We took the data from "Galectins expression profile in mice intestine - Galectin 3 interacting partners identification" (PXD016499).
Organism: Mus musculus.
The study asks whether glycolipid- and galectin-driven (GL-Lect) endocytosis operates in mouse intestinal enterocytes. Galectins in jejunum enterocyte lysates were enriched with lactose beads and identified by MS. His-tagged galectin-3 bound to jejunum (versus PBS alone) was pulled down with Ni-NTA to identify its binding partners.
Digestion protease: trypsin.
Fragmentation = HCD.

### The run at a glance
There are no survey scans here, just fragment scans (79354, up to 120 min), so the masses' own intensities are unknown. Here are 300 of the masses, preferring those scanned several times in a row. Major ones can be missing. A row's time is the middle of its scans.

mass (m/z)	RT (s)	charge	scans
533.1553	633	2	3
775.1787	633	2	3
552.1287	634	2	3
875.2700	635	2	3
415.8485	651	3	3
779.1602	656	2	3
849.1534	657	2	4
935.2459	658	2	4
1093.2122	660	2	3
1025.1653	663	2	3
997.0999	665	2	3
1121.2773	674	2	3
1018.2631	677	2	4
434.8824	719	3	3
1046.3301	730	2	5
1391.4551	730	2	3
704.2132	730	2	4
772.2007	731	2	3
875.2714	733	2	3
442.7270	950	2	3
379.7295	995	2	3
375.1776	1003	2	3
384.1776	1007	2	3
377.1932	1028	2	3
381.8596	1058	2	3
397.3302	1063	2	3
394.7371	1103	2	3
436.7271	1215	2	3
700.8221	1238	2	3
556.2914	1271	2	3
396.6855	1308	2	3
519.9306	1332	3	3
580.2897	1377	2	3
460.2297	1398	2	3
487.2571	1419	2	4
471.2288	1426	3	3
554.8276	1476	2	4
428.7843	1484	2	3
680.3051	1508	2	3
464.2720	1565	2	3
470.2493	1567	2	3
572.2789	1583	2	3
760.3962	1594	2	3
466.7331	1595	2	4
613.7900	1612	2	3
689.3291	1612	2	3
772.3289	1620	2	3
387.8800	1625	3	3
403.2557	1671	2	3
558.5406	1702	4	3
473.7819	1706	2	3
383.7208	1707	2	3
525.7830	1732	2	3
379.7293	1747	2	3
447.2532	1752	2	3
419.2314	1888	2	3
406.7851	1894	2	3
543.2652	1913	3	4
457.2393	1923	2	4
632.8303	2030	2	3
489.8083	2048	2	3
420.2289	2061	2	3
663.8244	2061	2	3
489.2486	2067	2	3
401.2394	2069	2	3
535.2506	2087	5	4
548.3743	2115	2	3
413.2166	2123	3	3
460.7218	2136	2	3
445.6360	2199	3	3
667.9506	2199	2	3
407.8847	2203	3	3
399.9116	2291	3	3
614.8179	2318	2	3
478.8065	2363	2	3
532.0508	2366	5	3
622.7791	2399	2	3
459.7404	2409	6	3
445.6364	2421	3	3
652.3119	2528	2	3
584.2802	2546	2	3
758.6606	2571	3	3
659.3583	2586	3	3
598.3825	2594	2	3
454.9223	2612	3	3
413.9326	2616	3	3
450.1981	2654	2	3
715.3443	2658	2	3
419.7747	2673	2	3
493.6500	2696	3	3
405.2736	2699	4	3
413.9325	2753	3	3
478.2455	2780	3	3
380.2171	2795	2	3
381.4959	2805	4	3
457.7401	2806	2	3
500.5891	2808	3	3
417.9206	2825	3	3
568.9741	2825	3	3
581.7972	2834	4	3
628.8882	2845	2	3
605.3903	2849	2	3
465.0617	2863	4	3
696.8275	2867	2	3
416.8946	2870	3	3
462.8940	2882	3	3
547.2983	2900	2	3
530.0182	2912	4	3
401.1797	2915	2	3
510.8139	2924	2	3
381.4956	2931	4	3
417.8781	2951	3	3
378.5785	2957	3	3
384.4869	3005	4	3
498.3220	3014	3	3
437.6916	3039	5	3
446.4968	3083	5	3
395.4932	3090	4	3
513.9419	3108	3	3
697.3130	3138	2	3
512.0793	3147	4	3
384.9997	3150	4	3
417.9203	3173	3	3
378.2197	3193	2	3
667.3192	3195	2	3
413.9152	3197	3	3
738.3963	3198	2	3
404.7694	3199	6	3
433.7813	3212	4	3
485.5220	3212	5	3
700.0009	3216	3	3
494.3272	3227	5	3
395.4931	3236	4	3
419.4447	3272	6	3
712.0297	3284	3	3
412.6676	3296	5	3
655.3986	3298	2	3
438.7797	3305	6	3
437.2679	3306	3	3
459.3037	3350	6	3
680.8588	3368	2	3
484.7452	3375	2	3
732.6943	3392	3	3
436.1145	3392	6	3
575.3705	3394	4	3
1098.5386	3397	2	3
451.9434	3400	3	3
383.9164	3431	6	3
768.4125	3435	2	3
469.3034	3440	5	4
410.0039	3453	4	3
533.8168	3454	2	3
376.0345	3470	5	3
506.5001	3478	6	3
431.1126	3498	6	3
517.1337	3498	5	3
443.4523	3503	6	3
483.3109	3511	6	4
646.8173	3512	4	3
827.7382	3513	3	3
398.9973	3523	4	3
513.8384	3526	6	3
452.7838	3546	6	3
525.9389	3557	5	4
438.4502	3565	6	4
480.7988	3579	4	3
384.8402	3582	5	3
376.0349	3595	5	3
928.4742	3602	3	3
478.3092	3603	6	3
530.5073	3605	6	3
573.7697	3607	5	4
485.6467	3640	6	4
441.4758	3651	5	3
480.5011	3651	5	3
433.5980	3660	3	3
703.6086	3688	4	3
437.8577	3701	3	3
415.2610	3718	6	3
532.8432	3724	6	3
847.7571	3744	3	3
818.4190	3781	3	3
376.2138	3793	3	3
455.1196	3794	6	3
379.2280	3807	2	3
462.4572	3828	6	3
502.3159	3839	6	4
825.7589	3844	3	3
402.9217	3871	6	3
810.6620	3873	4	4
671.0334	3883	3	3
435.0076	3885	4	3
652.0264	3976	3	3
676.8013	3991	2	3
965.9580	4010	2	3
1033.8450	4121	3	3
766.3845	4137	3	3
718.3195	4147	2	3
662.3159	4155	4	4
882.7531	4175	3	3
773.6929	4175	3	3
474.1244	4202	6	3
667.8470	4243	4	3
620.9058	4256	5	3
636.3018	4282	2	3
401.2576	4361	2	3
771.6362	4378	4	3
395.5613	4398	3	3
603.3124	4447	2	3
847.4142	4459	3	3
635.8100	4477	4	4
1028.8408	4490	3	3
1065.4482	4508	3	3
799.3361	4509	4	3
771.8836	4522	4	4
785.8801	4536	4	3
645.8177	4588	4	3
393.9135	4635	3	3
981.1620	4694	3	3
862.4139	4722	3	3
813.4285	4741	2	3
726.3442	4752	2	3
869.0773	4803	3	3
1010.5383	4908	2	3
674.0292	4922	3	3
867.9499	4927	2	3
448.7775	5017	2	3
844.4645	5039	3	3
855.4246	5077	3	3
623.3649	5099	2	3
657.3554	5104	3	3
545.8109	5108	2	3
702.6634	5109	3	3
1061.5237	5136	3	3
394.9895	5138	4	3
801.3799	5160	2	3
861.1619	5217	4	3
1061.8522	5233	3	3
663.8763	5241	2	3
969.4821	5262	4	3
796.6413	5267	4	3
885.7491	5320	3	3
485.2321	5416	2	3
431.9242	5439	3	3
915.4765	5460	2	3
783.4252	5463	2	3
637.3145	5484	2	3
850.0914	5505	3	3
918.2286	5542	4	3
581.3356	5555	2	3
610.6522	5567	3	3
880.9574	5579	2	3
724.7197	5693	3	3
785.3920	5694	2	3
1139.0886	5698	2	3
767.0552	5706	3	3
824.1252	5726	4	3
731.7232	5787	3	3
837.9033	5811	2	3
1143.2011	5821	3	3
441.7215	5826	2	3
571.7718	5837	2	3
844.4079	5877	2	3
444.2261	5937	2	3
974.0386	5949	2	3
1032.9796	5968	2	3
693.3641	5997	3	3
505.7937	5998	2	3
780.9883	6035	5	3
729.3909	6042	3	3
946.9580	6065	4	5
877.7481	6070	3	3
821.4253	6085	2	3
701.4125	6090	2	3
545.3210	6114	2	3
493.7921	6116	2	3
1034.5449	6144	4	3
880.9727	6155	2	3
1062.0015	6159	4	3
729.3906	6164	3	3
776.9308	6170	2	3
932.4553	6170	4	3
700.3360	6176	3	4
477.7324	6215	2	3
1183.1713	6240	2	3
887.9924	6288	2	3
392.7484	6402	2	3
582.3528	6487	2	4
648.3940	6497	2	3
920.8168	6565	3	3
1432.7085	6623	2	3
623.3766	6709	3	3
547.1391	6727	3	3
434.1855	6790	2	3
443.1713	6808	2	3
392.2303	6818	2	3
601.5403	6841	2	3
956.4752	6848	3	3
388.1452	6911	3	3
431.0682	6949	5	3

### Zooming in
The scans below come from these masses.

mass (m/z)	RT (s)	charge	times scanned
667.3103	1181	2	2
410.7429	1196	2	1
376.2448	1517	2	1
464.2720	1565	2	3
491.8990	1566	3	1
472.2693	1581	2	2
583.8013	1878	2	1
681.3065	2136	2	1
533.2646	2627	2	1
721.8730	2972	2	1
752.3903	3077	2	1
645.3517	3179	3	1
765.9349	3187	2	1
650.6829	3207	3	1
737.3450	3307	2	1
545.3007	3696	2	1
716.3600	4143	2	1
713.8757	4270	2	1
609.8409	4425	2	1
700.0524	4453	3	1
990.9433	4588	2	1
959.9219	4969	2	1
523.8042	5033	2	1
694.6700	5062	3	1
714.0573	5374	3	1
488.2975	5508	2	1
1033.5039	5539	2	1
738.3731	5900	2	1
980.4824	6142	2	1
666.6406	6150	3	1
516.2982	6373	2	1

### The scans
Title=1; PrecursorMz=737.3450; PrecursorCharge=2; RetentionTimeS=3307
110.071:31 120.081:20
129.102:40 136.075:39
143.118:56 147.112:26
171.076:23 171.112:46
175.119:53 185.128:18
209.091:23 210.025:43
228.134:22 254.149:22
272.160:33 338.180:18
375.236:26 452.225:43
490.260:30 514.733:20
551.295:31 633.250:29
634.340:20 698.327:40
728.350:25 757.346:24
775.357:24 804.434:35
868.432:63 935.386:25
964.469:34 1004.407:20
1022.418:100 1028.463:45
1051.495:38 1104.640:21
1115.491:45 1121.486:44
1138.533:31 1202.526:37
Best match: GLTSSC(+57.02)GLM(+15.99)VNYR (99%)
Explained peaks: imm Y 136.075; a2 143.118; b2 171.112; y1 175.119; b3-H2O 254.149; b3 272.160; y2 338.180; y3 452.225; y8++ 514.733; y4 551.295; y5 698.327; y7-CH4SO 804.434; y7 868.432; y8-CH4SO 964.469; y8 1028.463; y9-CH4SO 1051.495; y9 1115.491; y10-CH4SO 1138.533; y10 1202.526

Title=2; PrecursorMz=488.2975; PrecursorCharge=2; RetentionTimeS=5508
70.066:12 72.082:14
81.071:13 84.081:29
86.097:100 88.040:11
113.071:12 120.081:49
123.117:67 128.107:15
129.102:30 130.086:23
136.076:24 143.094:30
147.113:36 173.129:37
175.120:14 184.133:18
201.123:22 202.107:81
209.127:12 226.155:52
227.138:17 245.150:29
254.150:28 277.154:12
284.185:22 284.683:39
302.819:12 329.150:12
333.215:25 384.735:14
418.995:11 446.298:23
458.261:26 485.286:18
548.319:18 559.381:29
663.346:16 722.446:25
Best match: (+26.02)-NLYIISVK (85%)
Explained peaks: imm V 72.082; imm K-NH3 84.081; imm L/I 86.097; a1 113.071; y1-H2O 129.102; y1-NH3 130.086; imm Y 136.076; y1 147.113; a2 226.155; b2 254.150; y3 333.215; y4 446.298; y5 559.381; y6 722.446

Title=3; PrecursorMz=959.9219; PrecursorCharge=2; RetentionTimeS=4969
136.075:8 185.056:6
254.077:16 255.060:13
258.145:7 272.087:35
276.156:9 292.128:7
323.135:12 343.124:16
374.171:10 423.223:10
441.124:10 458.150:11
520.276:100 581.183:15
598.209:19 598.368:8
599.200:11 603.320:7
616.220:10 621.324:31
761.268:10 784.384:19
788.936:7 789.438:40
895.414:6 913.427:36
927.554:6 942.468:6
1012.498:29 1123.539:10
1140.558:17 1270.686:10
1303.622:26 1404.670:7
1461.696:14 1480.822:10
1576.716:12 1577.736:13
Best match: (+42.01)-DNADGTYQVEYTPFEK (75%)
Explained peaks: imm Y 136.075; b2-H2O 254.077; b2-NH3 255.060; y2-H2O 258.145; b2 272.087; y2 276.156; int. YQ 292.128; b3 343.124; int. PFE 374.171; y3 423.223; b4-NH3 441.124; b4 458.150; y4 520.276; b6-H2O 598.209; b6-NH3 599.200; b6 616.220; y5 621.324; b7-H2O 761.268; y6 784.384; y7-H2O 895.414; y7 913.427; y8 1012.498; y9-NH3 1123.539; y9 1140.558; y10 1303.622; y11 1404.670; y12 1461.696; y13 1576.716

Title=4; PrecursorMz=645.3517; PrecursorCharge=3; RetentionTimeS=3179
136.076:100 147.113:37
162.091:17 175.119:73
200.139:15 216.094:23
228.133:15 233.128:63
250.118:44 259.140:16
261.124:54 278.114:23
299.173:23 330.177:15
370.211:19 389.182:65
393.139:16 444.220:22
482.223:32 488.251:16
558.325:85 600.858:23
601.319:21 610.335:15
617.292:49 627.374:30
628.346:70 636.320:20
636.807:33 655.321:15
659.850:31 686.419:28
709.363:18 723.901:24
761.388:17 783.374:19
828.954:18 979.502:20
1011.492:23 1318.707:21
Best match: (+26.02)-YAQVKPDGTYVKPLSNK (40%)
Explained peaks: imm Y 136.076; y1 147.113; a1 162.091; int. QV-CO 200.139; int. QV 228.133; a2 233.128; b2 261.124; int. AQV 299.173; y3-H2O 330.177; b3 389.182; b4 488.251; y5 558.325; y12++ 659.850; y6 686.419; y13++ 723.901; y15-NH3++ 828.954; y12 1318.707

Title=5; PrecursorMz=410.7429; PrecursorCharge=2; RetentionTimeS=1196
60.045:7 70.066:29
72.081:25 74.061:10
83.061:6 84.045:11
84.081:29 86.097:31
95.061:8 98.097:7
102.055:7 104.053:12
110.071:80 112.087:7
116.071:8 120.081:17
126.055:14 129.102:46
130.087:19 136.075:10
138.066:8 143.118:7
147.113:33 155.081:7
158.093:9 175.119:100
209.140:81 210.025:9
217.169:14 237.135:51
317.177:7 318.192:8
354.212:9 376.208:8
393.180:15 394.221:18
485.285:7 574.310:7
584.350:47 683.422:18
Best match: HVVNPVR (98%)
Explained peaks: imm P 70.066; imm V 72.081; imm H 110.071; imm R-NH3 112.087; y1-NH3 158.093; y1 175.119; a2 209.140; b2 237.135; b3-H2O 318.192; y3-NH3 354.212; y4 485.285; y5 584.350; y6 683.422

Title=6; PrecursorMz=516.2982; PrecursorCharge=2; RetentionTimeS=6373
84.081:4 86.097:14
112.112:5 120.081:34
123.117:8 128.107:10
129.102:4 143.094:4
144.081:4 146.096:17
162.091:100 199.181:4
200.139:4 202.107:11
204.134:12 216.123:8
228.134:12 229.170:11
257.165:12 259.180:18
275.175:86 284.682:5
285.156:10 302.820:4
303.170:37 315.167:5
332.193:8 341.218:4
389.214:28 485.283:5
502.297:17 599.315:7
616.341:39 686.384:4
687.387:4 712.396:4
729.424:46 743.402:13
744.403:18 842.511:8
Best match: (+42.01)-FLINLGQGK (80%)
Explained peaks: imm K-NH3 84.081; imm L/I 86.097; imm F 120.081; y1-H2O 129.102; a1 162.091; int. IN-CO 200.139; y2 204.134; int. IN 228.134; a2 275.175; b2-H2O 285.156; b2 303.170; y3-NH3 315.167; y3 332.193; int. LIN 341.218; y4 389.214; y5 502.297; y6-NH3 599.315; y6 616.341; y7-NH3 712.396; y7 729.424; y8 842.511

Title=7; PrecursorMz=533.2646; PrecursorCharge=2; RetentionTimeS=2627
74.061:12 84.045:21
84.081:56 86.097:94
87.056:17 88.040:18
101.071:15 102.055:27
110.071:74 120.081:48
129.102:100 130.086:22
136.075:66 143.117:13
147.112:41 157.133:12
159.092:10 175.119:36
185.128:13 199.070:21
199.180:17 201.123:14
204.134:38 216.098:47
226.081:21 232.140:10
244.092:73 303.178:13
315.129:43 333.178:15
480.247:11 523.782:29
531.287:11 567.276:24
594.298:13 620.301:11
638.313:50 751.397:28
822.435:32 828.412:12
Best match: NEAIASFEGK (99%)
Explained peaks: imm E-H2O 84.045; imm K-NH3 84.081; imm L/I 86.097; a1 87.056; imm E 102.055; imm F 120.081; y1-H2O 129.102; y1-NH3 130.086; y1 147.112; int. AI-CO 157.133; int. AI 185.128; y2 204.134; a2 216.098; b2-H2O 226.081; b2 244.092; b3 315.129; y3 333.178; y4 480.247; y5 567.276; y6-H2O 620.301; y6 638.313; y7 751.397; y8 822.435

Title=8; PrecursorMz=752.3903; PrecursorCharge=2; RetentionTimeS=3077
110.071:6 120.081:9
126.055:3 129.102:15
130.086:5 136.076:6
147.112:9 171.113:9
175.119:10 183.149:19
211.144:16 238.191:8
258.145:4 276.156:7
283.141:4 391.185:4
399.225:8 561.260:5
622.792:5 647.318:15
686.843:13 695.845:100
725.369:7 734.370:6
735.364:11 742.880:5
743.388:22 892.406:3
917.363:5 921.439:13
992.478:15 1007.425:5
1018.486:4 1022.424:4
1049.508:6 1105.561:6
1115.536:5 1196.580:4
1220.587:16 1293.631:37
Best match: IPPFSLESNKDEK (99%)
Explained peaks: imm F 120.081; y1-H2O 129.102; y1-NH3 130.086; y1 147.112; a2 183.149; b2 211.144; y2-H2O 258.145; y2 276.156; y3 391.185; y11++ 647.318; y12-H2O++ 686.843; y12++ 695.845; precursor-H2O++ 743.388; y9 1049.508; y10 1196.580; y11 1293.631

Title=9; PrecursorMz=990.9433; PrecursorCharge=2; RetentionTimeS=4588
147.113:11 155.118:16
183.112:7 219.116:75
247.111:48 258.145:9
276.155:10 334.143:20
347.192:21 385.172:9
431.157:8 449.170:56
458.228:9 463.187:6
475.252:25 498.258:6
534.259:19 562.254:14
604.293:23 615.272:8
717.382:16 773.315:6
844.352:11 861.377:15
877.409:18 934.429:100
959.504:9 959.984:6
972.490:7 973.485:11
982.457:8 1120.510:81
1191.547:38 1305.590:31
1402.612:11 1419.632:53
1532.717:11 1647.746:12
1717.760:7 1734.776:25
Best match: M(+15.99)VSDINNAWGC(+57.02)LEQAEK (99%)
Explained peaks: y1 147.113; b2-CH4SO 183.112; a2 219.116; b2 247.111; y2-H2O 258.145; y2 276.155; b3 334.143; y3 347.192; b4-CH4SO 385.172; b4-H2O 431.157; b4 449.170; y4-NH3 458.228; y4 475.252; b5-CH4SO 498.258; a5 534.259; b5 562.254; y5 604.293; y6 717.382; b7-NH3 773.315; b8-NH3 844.352; b8 861.377; y7 877.409; y8 934.429; y9 1120.510; y10 1191.547; y11 1305.590; y12-NH3 1402.612; y12 1419.632; y13 1532.717; y14 1647.746; y15-NH3 1717.760; y15 1734.776

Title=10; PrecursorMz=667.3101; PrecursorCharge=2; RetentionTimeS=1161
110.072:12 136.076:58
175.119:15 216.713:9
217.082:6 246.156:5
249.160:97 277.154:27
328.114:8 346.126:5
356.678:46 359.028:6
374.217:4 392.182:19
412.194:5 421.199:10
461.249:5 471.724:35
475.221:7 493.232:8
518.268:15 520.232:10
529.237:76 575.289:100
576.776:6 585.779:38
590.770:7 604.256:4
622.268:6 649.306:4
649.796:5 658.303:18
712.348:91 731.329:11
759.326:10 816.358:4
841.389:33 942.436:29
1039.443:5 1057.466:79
Best match: YIDTEHGGSQAR (99%)
Explained peaks: imm H 110.072; imm Y 136.076; y1 175.119; int. DT 217.082; y2 246.156; a2 249.160; b2 277.154; int. DTE-H2O 328.114; int. DTE 346.126; y7++ 356.678; y3 374.217; b3 392.182; y8-H2O++ 412.194; y8++ 421.199; y4 461.249; y9++ 471.724; b4-H2O 475.221; b4 493.232; y5 518.268; y10-H2O++ 520.232; y10++ 529.237; y6 575.289; y11-H2O++ 576.776; y11++ 585.779; b5-H2O 604.256; b5 622.268; precursor-H2O++ 658.303; y7 712.348; b6 759.326; b7 816.358; y8 841.389; y9 942.436; y10 1057.466

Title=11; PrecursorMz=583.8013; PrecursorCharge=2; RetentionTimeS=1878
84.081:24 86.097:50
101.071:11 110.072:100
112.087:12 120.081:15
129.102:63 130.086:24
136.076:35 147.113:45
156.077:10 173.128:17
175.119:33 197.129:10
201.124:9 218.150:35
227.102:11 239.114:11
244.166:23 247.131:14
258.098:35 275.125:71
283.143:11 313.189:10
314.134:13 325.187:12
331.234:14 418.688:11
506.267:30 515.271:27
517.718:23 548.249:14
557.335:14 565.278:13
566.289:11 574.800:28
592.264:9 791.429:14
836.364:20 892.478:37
Best match: HHTFSPEIAK (99%)
Explained peaks: imm K-NH3 84.081; imm L/I 86.097; imm H 110.072; imm F 120.081; y1-H2O 129.102; y1-NH3 130.086; y1 147.113; y2-NH3 201.124; y2 218.150; int. PE 227.102; int. HT 239.114; a2 247.131; b2 275.125; int. SPE 314.134; y3 331.234; b7++ 418.688; y9-H2O++ 506.267; y9++ 515.271; y5 557.335; precursor-H2O++ 574.800; b5-H2O 592.264; y7 791.429; b7 836.364; y8 892.478

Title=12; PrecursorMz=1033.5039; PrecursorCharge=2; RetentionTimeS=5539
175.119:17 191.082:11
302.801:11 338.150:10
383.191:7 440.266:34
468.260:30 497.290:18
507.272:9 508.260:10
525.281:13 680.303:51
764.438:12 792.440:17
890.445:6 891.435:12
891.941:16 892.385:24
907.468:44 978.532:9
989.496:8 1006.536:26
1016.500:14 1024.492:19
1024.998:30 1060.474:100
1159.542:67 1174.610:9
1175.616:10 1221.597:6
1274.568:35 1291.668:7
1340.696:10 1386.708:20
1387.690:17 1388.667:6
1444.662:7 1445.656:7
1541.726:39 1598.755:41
Best match: unknown

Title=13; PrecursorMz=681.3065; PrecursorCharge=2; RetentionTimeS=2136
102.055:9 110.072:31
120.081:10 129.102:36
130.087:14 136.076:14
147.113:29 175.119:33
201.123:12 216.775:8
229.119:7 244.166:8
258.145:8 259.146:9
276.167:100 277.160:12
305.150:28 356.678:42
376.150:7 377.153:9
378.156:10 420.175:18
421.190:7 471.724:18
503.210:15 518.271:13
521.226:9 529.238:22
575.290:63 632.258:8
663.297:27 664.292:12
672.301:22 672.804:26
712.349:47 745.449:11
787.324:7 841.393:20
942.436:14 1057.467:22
Compared with scan 10, the neutral mass is about 27.99 Da heavier. Recurring here: that scan's y6, y7, y7++, y8, y9, y9++, y10 and y10++. Shifted by that mass: scan 10's b2 to 305.150, b3 to 420.175, b4 to 521.226, b6 to 787.324.
Best match: (+27.99)-YIDTEHGGSQAR (85%)
Explained peaks: imm E 102.055; imm H 110.072; imm Y 136.076; y1 175.119; int. ID-CO 201.123; int. ID 229.119; b2 305.150; y7++ 356.678; b3 420.175; y9++ 471.724; b4-H2O 503.210; y5 518.271; b4 521.226; y10++ 529.238; y6 575.290; b5-H2O 632.258; precursor-H2O++ 672.301; precursor-H2O++ isotope 672.804; y7 712.349; b6 787.324; y8 841.393; y9 942.436; y10 1057.467

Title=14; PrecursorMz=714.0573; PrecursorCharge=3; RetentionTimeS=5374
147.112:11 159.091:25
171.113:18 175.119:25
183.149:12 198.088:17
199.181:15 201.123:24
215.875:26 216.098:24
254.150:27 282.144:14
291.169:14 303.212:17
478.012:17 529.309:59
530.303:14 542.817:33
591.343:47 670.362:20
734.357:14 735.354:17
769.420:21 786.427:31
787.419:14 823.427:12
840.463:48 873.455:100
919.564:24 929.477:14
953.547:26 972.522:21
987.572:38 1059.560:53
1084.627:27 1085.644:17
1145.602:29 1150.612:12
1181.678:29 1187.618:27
Best match: (+42.01)-KLAEWVAIQSVSAWPEKR (90%)
Explained peaks: imm W 159.091; b1 171.113; y1 175.119; int. QS-H2O 198.088; int. QS 216.098; y2 303.212; y4 529.309; b5 670.362; b6 769.420; y6 786.427; b7-NH3 823.427; b7 840.463; y7 873.455; b8 953.547; y8 972.522; y9 1059.560; b10-H2O 1150.612; y10 1187.618

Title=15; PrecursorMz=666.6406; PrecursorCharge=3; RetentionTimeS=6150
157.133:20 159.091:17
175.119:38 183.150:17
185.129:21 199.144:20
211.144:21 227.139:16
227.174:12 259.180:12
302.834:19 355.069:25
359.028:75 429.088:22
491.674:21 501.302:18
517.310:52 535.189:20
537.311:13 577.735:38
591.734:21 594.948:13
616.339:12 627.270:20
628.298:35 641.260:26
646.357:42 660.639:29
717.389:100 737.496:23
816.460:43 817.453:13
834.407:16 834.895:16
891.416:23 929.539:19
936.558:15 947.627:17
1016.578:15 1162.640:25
Best match: DTNGENIAESLVAEGLATR with a calcium ion in place of two protons (+37.947 Da); the site is not settled (90%)
Explained peaks: y1 175.119; y5 517.310; y18+++ 628.298; y6 646.357; precursor-H2O+++ 660.639; y7 717.389; y8 816.460; y16++ 834.407; y17++ 891.416; y9 929.539; y10 1016.578

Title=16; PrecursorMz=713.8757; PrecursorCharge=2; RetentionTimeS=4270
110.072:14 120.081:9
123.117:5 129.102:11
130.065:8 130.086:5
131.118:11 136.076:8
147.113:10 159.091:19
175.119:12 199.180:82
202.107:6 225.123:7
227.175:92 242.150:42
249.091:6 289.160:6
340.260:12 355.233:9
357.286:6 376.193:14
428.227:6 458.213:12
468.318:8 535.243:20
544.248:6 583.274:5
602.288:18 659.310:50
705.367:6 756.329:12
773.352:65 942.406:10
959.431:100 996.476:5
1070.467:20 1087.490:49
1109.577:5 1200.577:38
Best match: LIIQWNGPESNR (99%)
Explained peaks: imm W 159.091; y1 175.119; a2 199.180; b2 227.175; int. IQ 242.150; y2 289.160; b3 340.260; int. IIQ 355.233; y3 376.193; int. IQW 428.227; b4 468.318; y9-H2O++ 535.243; y9++ 544.248; y5 602.288; y6 659.310; precursor-NH3++ 705.367; y7-NH3 756.329; y7 773.352; y8-NH3 942.406; y8 959.431; y9-NH3 1070.467; y9 1087.490; y10 1200.577

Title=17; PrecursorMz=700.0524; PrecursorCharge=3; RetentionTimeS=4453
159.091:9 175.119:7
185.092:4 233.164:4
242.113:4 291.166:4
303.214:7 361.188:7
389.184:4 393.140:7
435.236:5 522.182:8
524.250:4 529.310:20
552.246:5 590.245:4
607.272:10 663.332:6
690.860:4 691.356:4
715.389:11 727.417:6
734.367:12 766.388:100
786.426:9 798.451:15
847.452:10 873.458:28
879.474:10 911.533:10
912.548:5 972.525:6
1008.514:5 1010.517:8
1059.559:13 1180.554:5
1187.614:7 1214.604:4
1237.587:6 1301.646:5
Compared with scan 14, the neutral mass is about 42.01 Da lighter. Recurring here: scan 14's y1, y2, y4, y6, y7, y8, y9 and y10. Moved by the same mass: scan 14's b6 to 727.417, b7 to 798.451, b8 to 911.533.
Best match: KLAEWVAIQSVSAWPEKR (99%)
Explained peaks: imm W 159.091; y1 175.119; y2 303.214; y4 529.310; y5 715.389; b6 727.417; y6 786.426; b7 798.451; y7 873.458; b8 911.533; y8 972.525; y9 1059.559; y10 1187.614

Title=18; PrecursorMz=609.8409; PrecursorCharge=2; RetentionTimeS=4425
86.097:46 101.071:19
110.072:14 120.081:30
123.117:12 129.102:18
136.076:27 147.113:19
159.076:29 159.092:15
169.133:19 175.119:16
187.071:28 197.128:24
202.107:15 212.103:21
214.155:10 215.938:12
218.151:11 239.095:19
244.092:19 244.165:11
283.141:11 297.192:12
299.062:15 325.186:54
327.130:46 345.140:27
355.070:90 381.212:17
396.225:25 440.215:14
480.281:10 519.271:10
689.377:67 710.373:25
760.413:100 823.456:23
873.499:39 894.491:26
Best match: (+26.02)-LGQALTEVYAK (90%)
Explained peaks: imm L/I 86.097; imm Q 101.071; y1-H2O 129.102; imm Y 136.076; y1 147.113; a2 169.133; b2 197.128; y2 218.151; a3 297.192; b3 325.186; y3 381.212; b4 396.225; y4 480.281; y6 710.373; y7 823.456; y8 894.491

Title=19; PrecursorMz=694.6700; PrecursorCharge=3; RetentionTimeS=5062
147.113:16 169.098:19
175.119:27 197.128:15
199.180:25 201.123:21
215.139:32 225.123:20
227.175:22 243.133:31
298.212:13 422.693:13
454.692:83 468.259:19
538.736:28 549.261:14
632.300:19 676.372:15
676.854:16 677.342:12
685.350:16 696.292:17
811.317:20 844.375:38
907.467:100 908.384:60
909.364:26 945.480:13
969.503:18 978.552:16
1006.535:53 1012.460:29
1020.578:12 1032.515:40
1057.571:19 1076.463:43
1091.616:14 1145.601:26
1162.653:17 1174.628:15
Best match: KGFIGPGIDVPAPDM(+15.99)STGER + a sodium ion in place of a proton (+21.982 Da) (site open) (40%)
Explained peaks: b2-NH3 169.098; y1 175.119; int. VP 197.128; y8-CH4SO++ 422.693; y8++ 454.692; y10++ 538.736; y5 549.261; y6-CH4SO 632.300; b14-NH3++ 685.350; y6 696.292; y7 811.317; y8-CH4SO 844.375; b9 907.467; y8 908.384; b10 1006.535; y10 1076.463; b12 1174.628

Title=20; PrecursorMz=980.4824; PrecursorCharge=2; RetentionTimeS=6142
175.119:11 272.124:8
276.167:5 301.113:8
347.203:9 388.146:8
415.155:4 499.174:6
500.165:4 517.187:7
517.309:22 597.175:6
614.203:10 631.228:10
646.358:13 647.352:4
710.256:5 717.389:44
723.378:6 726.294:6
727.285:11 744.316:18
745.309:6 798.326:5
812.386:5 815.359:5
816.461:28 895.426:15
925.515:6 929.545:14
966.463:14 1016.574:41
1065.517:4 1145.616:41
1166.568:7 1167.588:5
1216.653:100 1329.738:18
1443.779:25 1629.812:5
Compared with scan 15, the neutral mass is about 37.95 Da lighter. Shared peaks include that scan's y1, y5, y6, y7, y8, y9 and y10.
Best match: DTNGENIAESLVAEGLATR (99%)
Explained peaks: y1 175.119; y2 276.167; int. NGE 301.113; y3 347.203; b4 388.146; int. NGEN 415.155; b5-H2O 499.174; b5-NH3 500.165; b5 517.187; y5 517.309; b6-NH3 614.203; b6 631.228; y6 646.358; y7 717.389; b7-NH3 727.285; b7 744.316; b8-NH3 798.326; b8 815.359; y8 816.461; y9 929.545; y10 1016.574; y11 1145.616; y12 1216.653; y13 1329.738; y14 1443.779

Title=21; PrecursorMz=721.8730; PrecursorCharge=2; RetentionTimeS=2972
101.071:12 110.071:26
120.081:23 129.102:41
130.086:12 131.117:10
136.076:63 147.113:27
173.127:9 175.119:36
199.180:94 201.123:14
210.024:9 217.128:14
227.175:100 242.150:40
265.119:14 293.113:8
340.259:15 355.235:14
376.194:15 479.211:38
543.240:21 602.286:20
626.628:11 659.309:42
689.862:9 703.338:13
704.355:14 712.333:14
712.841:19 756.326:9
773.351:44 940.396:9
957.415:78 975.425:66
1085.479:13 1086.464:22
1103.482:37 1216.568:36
Against scan 16, this peptide measures about 15.99 Da heavier. Recurring here: scan 16's b2, b3, y1, y3, y5, y6 and y7. Moved by the same mass: scan 16's y8 to 975.425, y9 to 1103.482, y10 to 1216.568.
Best match: LIIQW(+15.99)NGPESNR (90%)
Explained peaks: imm Q 101.071; y1 175.119; a2 199.180; b2 227.175; int. IQ 242.150; b3 340.259; int. IIQ 355.235; y3 376.194; y8-H2O++ 479.211; y9-H2O++ 543.240; y5 602.286; y6 659.309; y7-NH3 756.326; y7 773.351; y8-H2O 957.415; y8 975.425; y9-H2O 1085.479; y9-NH3 1086.464; y9 1103.482; y10 1216.568

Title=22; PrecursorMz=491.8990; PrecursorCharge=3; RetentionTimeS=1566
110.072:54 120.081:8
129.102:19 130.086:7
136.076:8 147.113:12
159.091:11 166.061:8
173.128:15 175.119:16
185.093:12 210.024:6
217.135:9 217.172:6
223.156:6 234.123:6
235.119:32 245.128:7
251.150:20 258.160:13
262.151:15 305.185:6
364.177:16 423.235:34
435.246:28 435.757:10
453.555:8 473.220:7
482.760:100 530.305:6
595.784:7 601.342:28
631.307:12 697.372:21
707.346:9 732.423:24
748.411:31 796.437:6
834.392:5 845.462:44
Best match: DPADIQAEKEDSR (85%)
Explained peaks: y1 175.119; a2 185.093; y2-NH3 245.128; y2 262.151; y12+++ 453.555; y8-NH3++ 473.220; y10++ 595.784; y11++ 631.307; y7 834.392

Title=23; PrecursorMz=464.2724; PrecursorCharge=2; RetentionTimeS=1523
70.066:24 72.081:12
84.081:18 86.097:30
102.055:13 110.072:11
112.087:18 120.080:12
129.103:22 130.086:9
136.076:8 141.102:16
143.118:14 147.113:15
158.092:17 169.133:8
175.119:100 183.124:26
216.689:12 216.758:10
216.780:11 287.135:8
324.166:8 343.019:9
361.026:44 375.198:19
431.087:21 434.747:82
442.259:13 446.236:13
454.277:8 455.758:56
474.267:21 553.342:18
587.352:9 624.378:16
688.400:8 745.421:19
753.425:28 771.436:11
Best match: (+26.02)-RGTLVAER (85%)
Explained peaks: imm V 72.081; imm L/I 86.097; imm E 102.055; imm R-NH3 112.087; y1-NH3 158.092; y1 175.119; b1 183.124; y2-NH3 287.135; b3-NH3 324.166; y3 375.198; b4 454.277; precursor-NH3++ 455.758; y4 474.267; b5 553.342; y5 587.352; b6 624.378; y6 688.400; y7 745.421; b7 753.425

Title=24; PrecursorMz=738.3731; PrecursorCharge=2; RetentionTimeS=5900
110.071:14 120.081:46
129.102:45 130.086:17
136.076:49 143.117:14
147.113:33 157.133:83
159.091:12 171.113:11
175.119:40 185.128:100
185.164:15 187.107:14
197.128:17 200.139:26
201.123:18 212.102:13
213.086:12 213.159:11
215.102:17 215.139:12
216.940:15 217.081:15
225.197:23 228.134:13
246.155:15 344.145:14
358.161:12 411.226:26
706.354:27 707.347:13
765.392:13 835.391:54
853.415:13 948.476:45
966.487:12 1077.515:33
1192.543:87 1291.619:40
Best match: ALVDELEW(+31.99)EIAR (85%)
Explained peaks: a2 157.133; imm W 159.091; y1 175.119; b2 185.128; int. LV-CO 185.164; int. VD-CO 187.107; int. LV 213.159; int. VD 215.102; y2 246.155; int. VDE 344.145; int. DEL 358.161; y5 706.354; y6 835.391; y7 948.476; y8 1077.515; y9 1192.543; y10 1291.619

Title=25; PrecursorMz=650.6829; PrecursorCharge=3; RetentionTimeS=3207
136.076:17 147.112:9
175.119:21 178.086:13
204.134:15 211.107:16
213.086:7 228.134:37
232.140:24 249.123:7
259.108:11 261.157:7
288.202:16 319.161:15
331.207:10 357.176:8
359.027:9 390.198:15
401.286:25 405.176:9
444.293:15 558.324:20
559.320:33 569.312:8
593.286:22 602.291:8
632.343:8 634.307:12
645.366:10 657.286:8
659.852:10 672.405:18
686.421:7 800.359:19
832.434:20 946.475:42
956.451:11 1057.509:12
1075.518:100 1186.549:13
Best match: (+42.01)-YAQVKPDGTYVKPLSNK (35%)
Explained peaks: imm Y 136.076; y1 147.112; a1 178.086; a2 249.123; b2-H2O 259.108; y2 261.157; b3 405.176; y5 558.324; b5 632.343; y12++ 659.852; y6 686.421

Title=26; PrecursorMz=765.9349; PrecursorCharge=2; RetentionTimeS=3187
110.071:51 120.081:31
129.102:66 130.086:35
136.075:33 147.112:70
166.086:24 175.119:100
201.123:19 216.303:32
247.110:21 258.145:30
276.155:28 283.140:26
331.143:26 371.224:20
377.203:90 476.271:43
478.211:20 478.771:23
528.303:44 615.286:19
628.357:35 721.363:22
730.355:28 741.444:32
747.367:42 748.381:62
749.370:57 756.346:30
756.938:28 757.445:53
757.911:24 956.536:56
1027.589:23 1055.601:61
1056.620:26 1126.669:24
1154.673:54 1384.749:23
Best match: RQPVFISQVVTEK (99%)
Explained peaks: imm F 120.081; y1-H2O 129.102; y1-NH3 130.086; y1 147.112; int. IS 201.123; y2-H2O 258.145; y2 276.155; b6++ 371.224; y3 377.203; y4 476.271; b8++ 478.771; b9++ 528.303; b5 628.357; b6 741.444; precursor-H2O++ 756.938; b8 956.536; b9 1055.601; a10 1126.669; b10 1154.673; b12 1384.749

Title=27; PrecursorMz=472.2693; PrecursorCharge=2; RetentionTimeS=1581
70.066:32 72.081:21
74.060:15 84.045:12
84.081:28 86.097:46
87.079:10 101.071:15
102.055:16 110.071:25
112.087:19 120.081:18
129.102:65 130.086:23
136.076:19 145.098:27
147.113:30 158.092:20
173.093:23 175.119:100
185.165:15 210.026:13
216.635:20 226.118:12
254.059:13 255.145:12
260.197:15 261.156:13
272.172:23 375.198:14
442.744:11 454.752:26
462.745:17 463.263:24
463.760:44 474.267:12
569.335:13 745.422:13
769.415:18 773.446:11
Relative to scan 23, the neutral mass is about 15.99 Da heavier. Recurring here: scan 23's y1, y3, y4 and y7. Shifted by that mass: scan 23's b5 to 569.335, b7 to 769.415.
Best match: (+42.01)-RGTLVAER (85%)
Explained peaks: imm V 72.081; imm T 74.060; imm E-H2O 84.045; imm L/I 86.097; imm E 102.055; imm R-NH3 112.087; y1-NH3 158.092; y1 175.119; y3 375.198; precursor-H2O++ 463.263; precursor-NH3++ 463.760; y4 474.267; b5 569.335; y7 745.422; b7 769.415

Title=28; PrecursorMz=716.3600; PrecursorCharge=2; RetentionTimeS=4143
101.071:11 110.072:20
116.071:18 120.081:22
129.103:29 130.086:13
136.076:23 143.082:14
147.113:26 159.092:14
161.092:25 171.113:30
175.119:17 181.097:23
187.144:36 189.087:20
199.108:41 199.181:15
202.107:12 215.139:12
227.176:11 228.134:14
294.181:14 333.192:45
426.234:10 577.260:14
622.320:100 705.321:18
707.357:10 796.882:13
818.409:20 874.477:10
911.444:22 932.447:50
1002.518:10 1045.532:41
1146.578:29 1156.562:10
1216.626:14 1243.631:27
Best match: STPTINLQEDWK (99%)
Explained peaks: imm Q 101.071; y1-H2O 129.103; y1-NH3 130.086; y1 147.113; imm W 159.092; a2 161.092; int. TP-CO 171.113; int. TP-H2O 181.097; int. TI-CO 187.144; b2 189.087; int. TP 199.108; int. TI 215.139; int. IN 228.134; y2 333.192; int. PTIN 426.234; y4 577.260; y10++ 622.320; y5 705.321; precursor-H2O++ 707.357; y6 818.409; y7 932.447; y8 1045.532; y9 1146.578; y10 1243.631

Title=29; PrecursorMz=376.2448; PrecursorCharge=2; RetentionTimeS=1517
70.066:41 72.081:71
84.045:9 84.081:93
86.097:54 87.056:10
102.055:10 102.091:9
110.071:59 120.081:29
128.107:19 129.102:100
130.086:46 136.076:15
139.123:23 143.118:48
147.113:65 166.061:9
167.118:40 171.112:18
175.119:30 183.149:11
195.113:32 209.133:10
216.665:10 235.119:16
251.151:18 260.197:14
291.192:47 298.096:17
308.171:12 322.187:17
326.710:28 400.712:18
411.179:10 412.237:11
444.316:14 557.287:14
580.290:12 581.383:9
Best match: VAHLALK (99%)
Explained peaks: imm V 72.081; imm K-NH3 84.081; imm L/I 86.097; imm H 110.071; y1-H2O 129.102; y1-NH3 130.086; a2 143.118; y1 147.113; b2 171.112; int. HL 251.151; y2 260.197; y5++ 291.192; b3 308.171; int. AHL 322.187; y6++ 326.710; y4 444.316

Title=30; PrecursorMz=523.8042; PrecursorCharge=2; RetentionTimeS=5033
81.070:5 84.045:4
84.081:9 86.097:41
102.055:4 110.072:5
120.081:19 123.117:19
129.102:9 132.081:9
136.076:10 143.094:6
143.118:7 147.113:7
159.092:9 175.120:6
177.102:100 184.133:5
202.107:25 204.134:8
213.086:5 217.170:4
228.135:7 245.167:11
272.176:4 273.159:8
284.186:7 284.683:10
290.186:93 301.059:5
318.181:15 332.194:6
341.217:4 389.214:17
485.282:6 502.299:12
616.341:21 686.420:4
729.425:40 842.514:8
Best match: (+57.02)-FLINLGQGK (80%)
Explained peaks: imm Q-NH3 84.045; imm K-NH3 84.081; imm L/I 86.097; imm F 120.081; y1-H2O 129.102; y1 147.113; a1 177.102; y2 204.134; int. IN 228.135; a2 290.186; b2 318.181; y3 332.194; int. LIN 341.217; y4 389.214; y5 502.299; y6 616.341; y7 729.425; y8 842.514

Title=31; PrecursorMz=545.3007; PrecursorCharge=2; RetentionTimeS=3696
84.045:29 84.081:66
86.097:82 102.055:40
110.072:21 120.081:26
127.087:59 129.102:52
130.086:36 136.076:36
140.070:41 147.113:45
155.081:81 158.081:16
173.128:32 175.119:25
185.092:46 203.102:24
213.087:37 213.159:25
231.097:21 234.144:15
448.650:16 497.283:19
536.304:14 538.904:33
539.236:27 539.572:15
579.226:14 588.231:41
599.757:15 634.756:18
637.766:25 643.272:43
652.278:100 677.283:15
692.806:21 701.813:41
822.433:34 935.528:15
Best match: GPLSQAFLEK (90%)
Explained peaks: imm E-H2O 84.045; imm K-NH3 84.081; imm L/I 86.097; imm E 102.055; imm F 120.081; a2 127.087; y1-H2O 129.102; y1-NH3 130.086; y1 147.113; b2 155.081; y4 536.304; y7 822.433

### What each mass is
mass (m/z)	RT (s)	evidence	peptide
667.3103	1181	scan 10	YIDTEHGGSQAR
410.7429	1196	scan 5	HVVNPVR
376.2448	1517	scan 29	VAHLALK
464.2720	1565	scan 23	(+26.02)-RGTLVAER
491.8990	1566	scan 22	DPADIQAEKEDSR
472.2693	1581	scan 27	(+42.01)-RGTLVAER
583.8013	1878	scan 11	HHTFSPEIAK
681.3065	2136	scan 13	(+27.99)-YIDTEHGGSQAR
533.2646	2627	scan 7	NEAIASFEGK
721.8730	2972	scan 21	LIIQW(+15.99)NGPESNR
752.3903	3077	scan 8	IPPFSLESNKDEK
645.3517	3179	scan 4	(+26.02)-YAQVKPDGTYVKPLSNK (only a guess)
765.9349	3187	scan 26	RQPVFISQVVTEK
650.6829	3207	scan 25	(+42.01)-YAQVKPDGTYVKPLSNK (only a guess)
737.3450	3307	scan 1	GLTSSC(+57.02)GLM(+15.99)VNYR
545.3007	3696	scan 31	GPLSQAFLEK
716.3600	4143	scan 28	STPTINLQEDWK
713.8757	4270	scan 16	LIIQWNGPESNR
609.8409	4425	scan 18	(+26.02)-LGQALTEVYAK
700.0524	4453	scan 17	KLAEWVAIQSVSAWPEKR
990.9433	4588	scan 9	M(+15.99)VSDINNAWGC(+57.02)LEQAEK
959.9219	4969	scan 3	(+42.01)-DNADGTYQVEYTPFEK (uncertain)
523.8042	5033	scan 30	(+57.02)-FLINLGQGK (uncertain)
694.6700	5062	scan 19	KGFIGPGIDVPAPDM(+15.99)STGER with a sodium ion in place of a proton (+21.982 Da) (unlocalised) (only a guess)
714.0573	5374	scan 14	(+42.01)-KLAEWVAIQSVSAWPEKR
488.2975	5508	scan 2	(+26.02)-NLYIISVK
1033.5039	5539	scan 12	unlabelled
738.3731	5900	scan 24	ALVDELEW(+31.99)EIAR
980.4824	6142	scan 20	DTNGENIAESLVAEGLATR
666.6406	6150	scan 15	DTNGENIAESLVAEGLATR with a calcium ion in place of two protons (+37.947 Da); the site is not settled
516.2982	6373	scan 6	(+42.01)-FLINLGQGK (uncertain)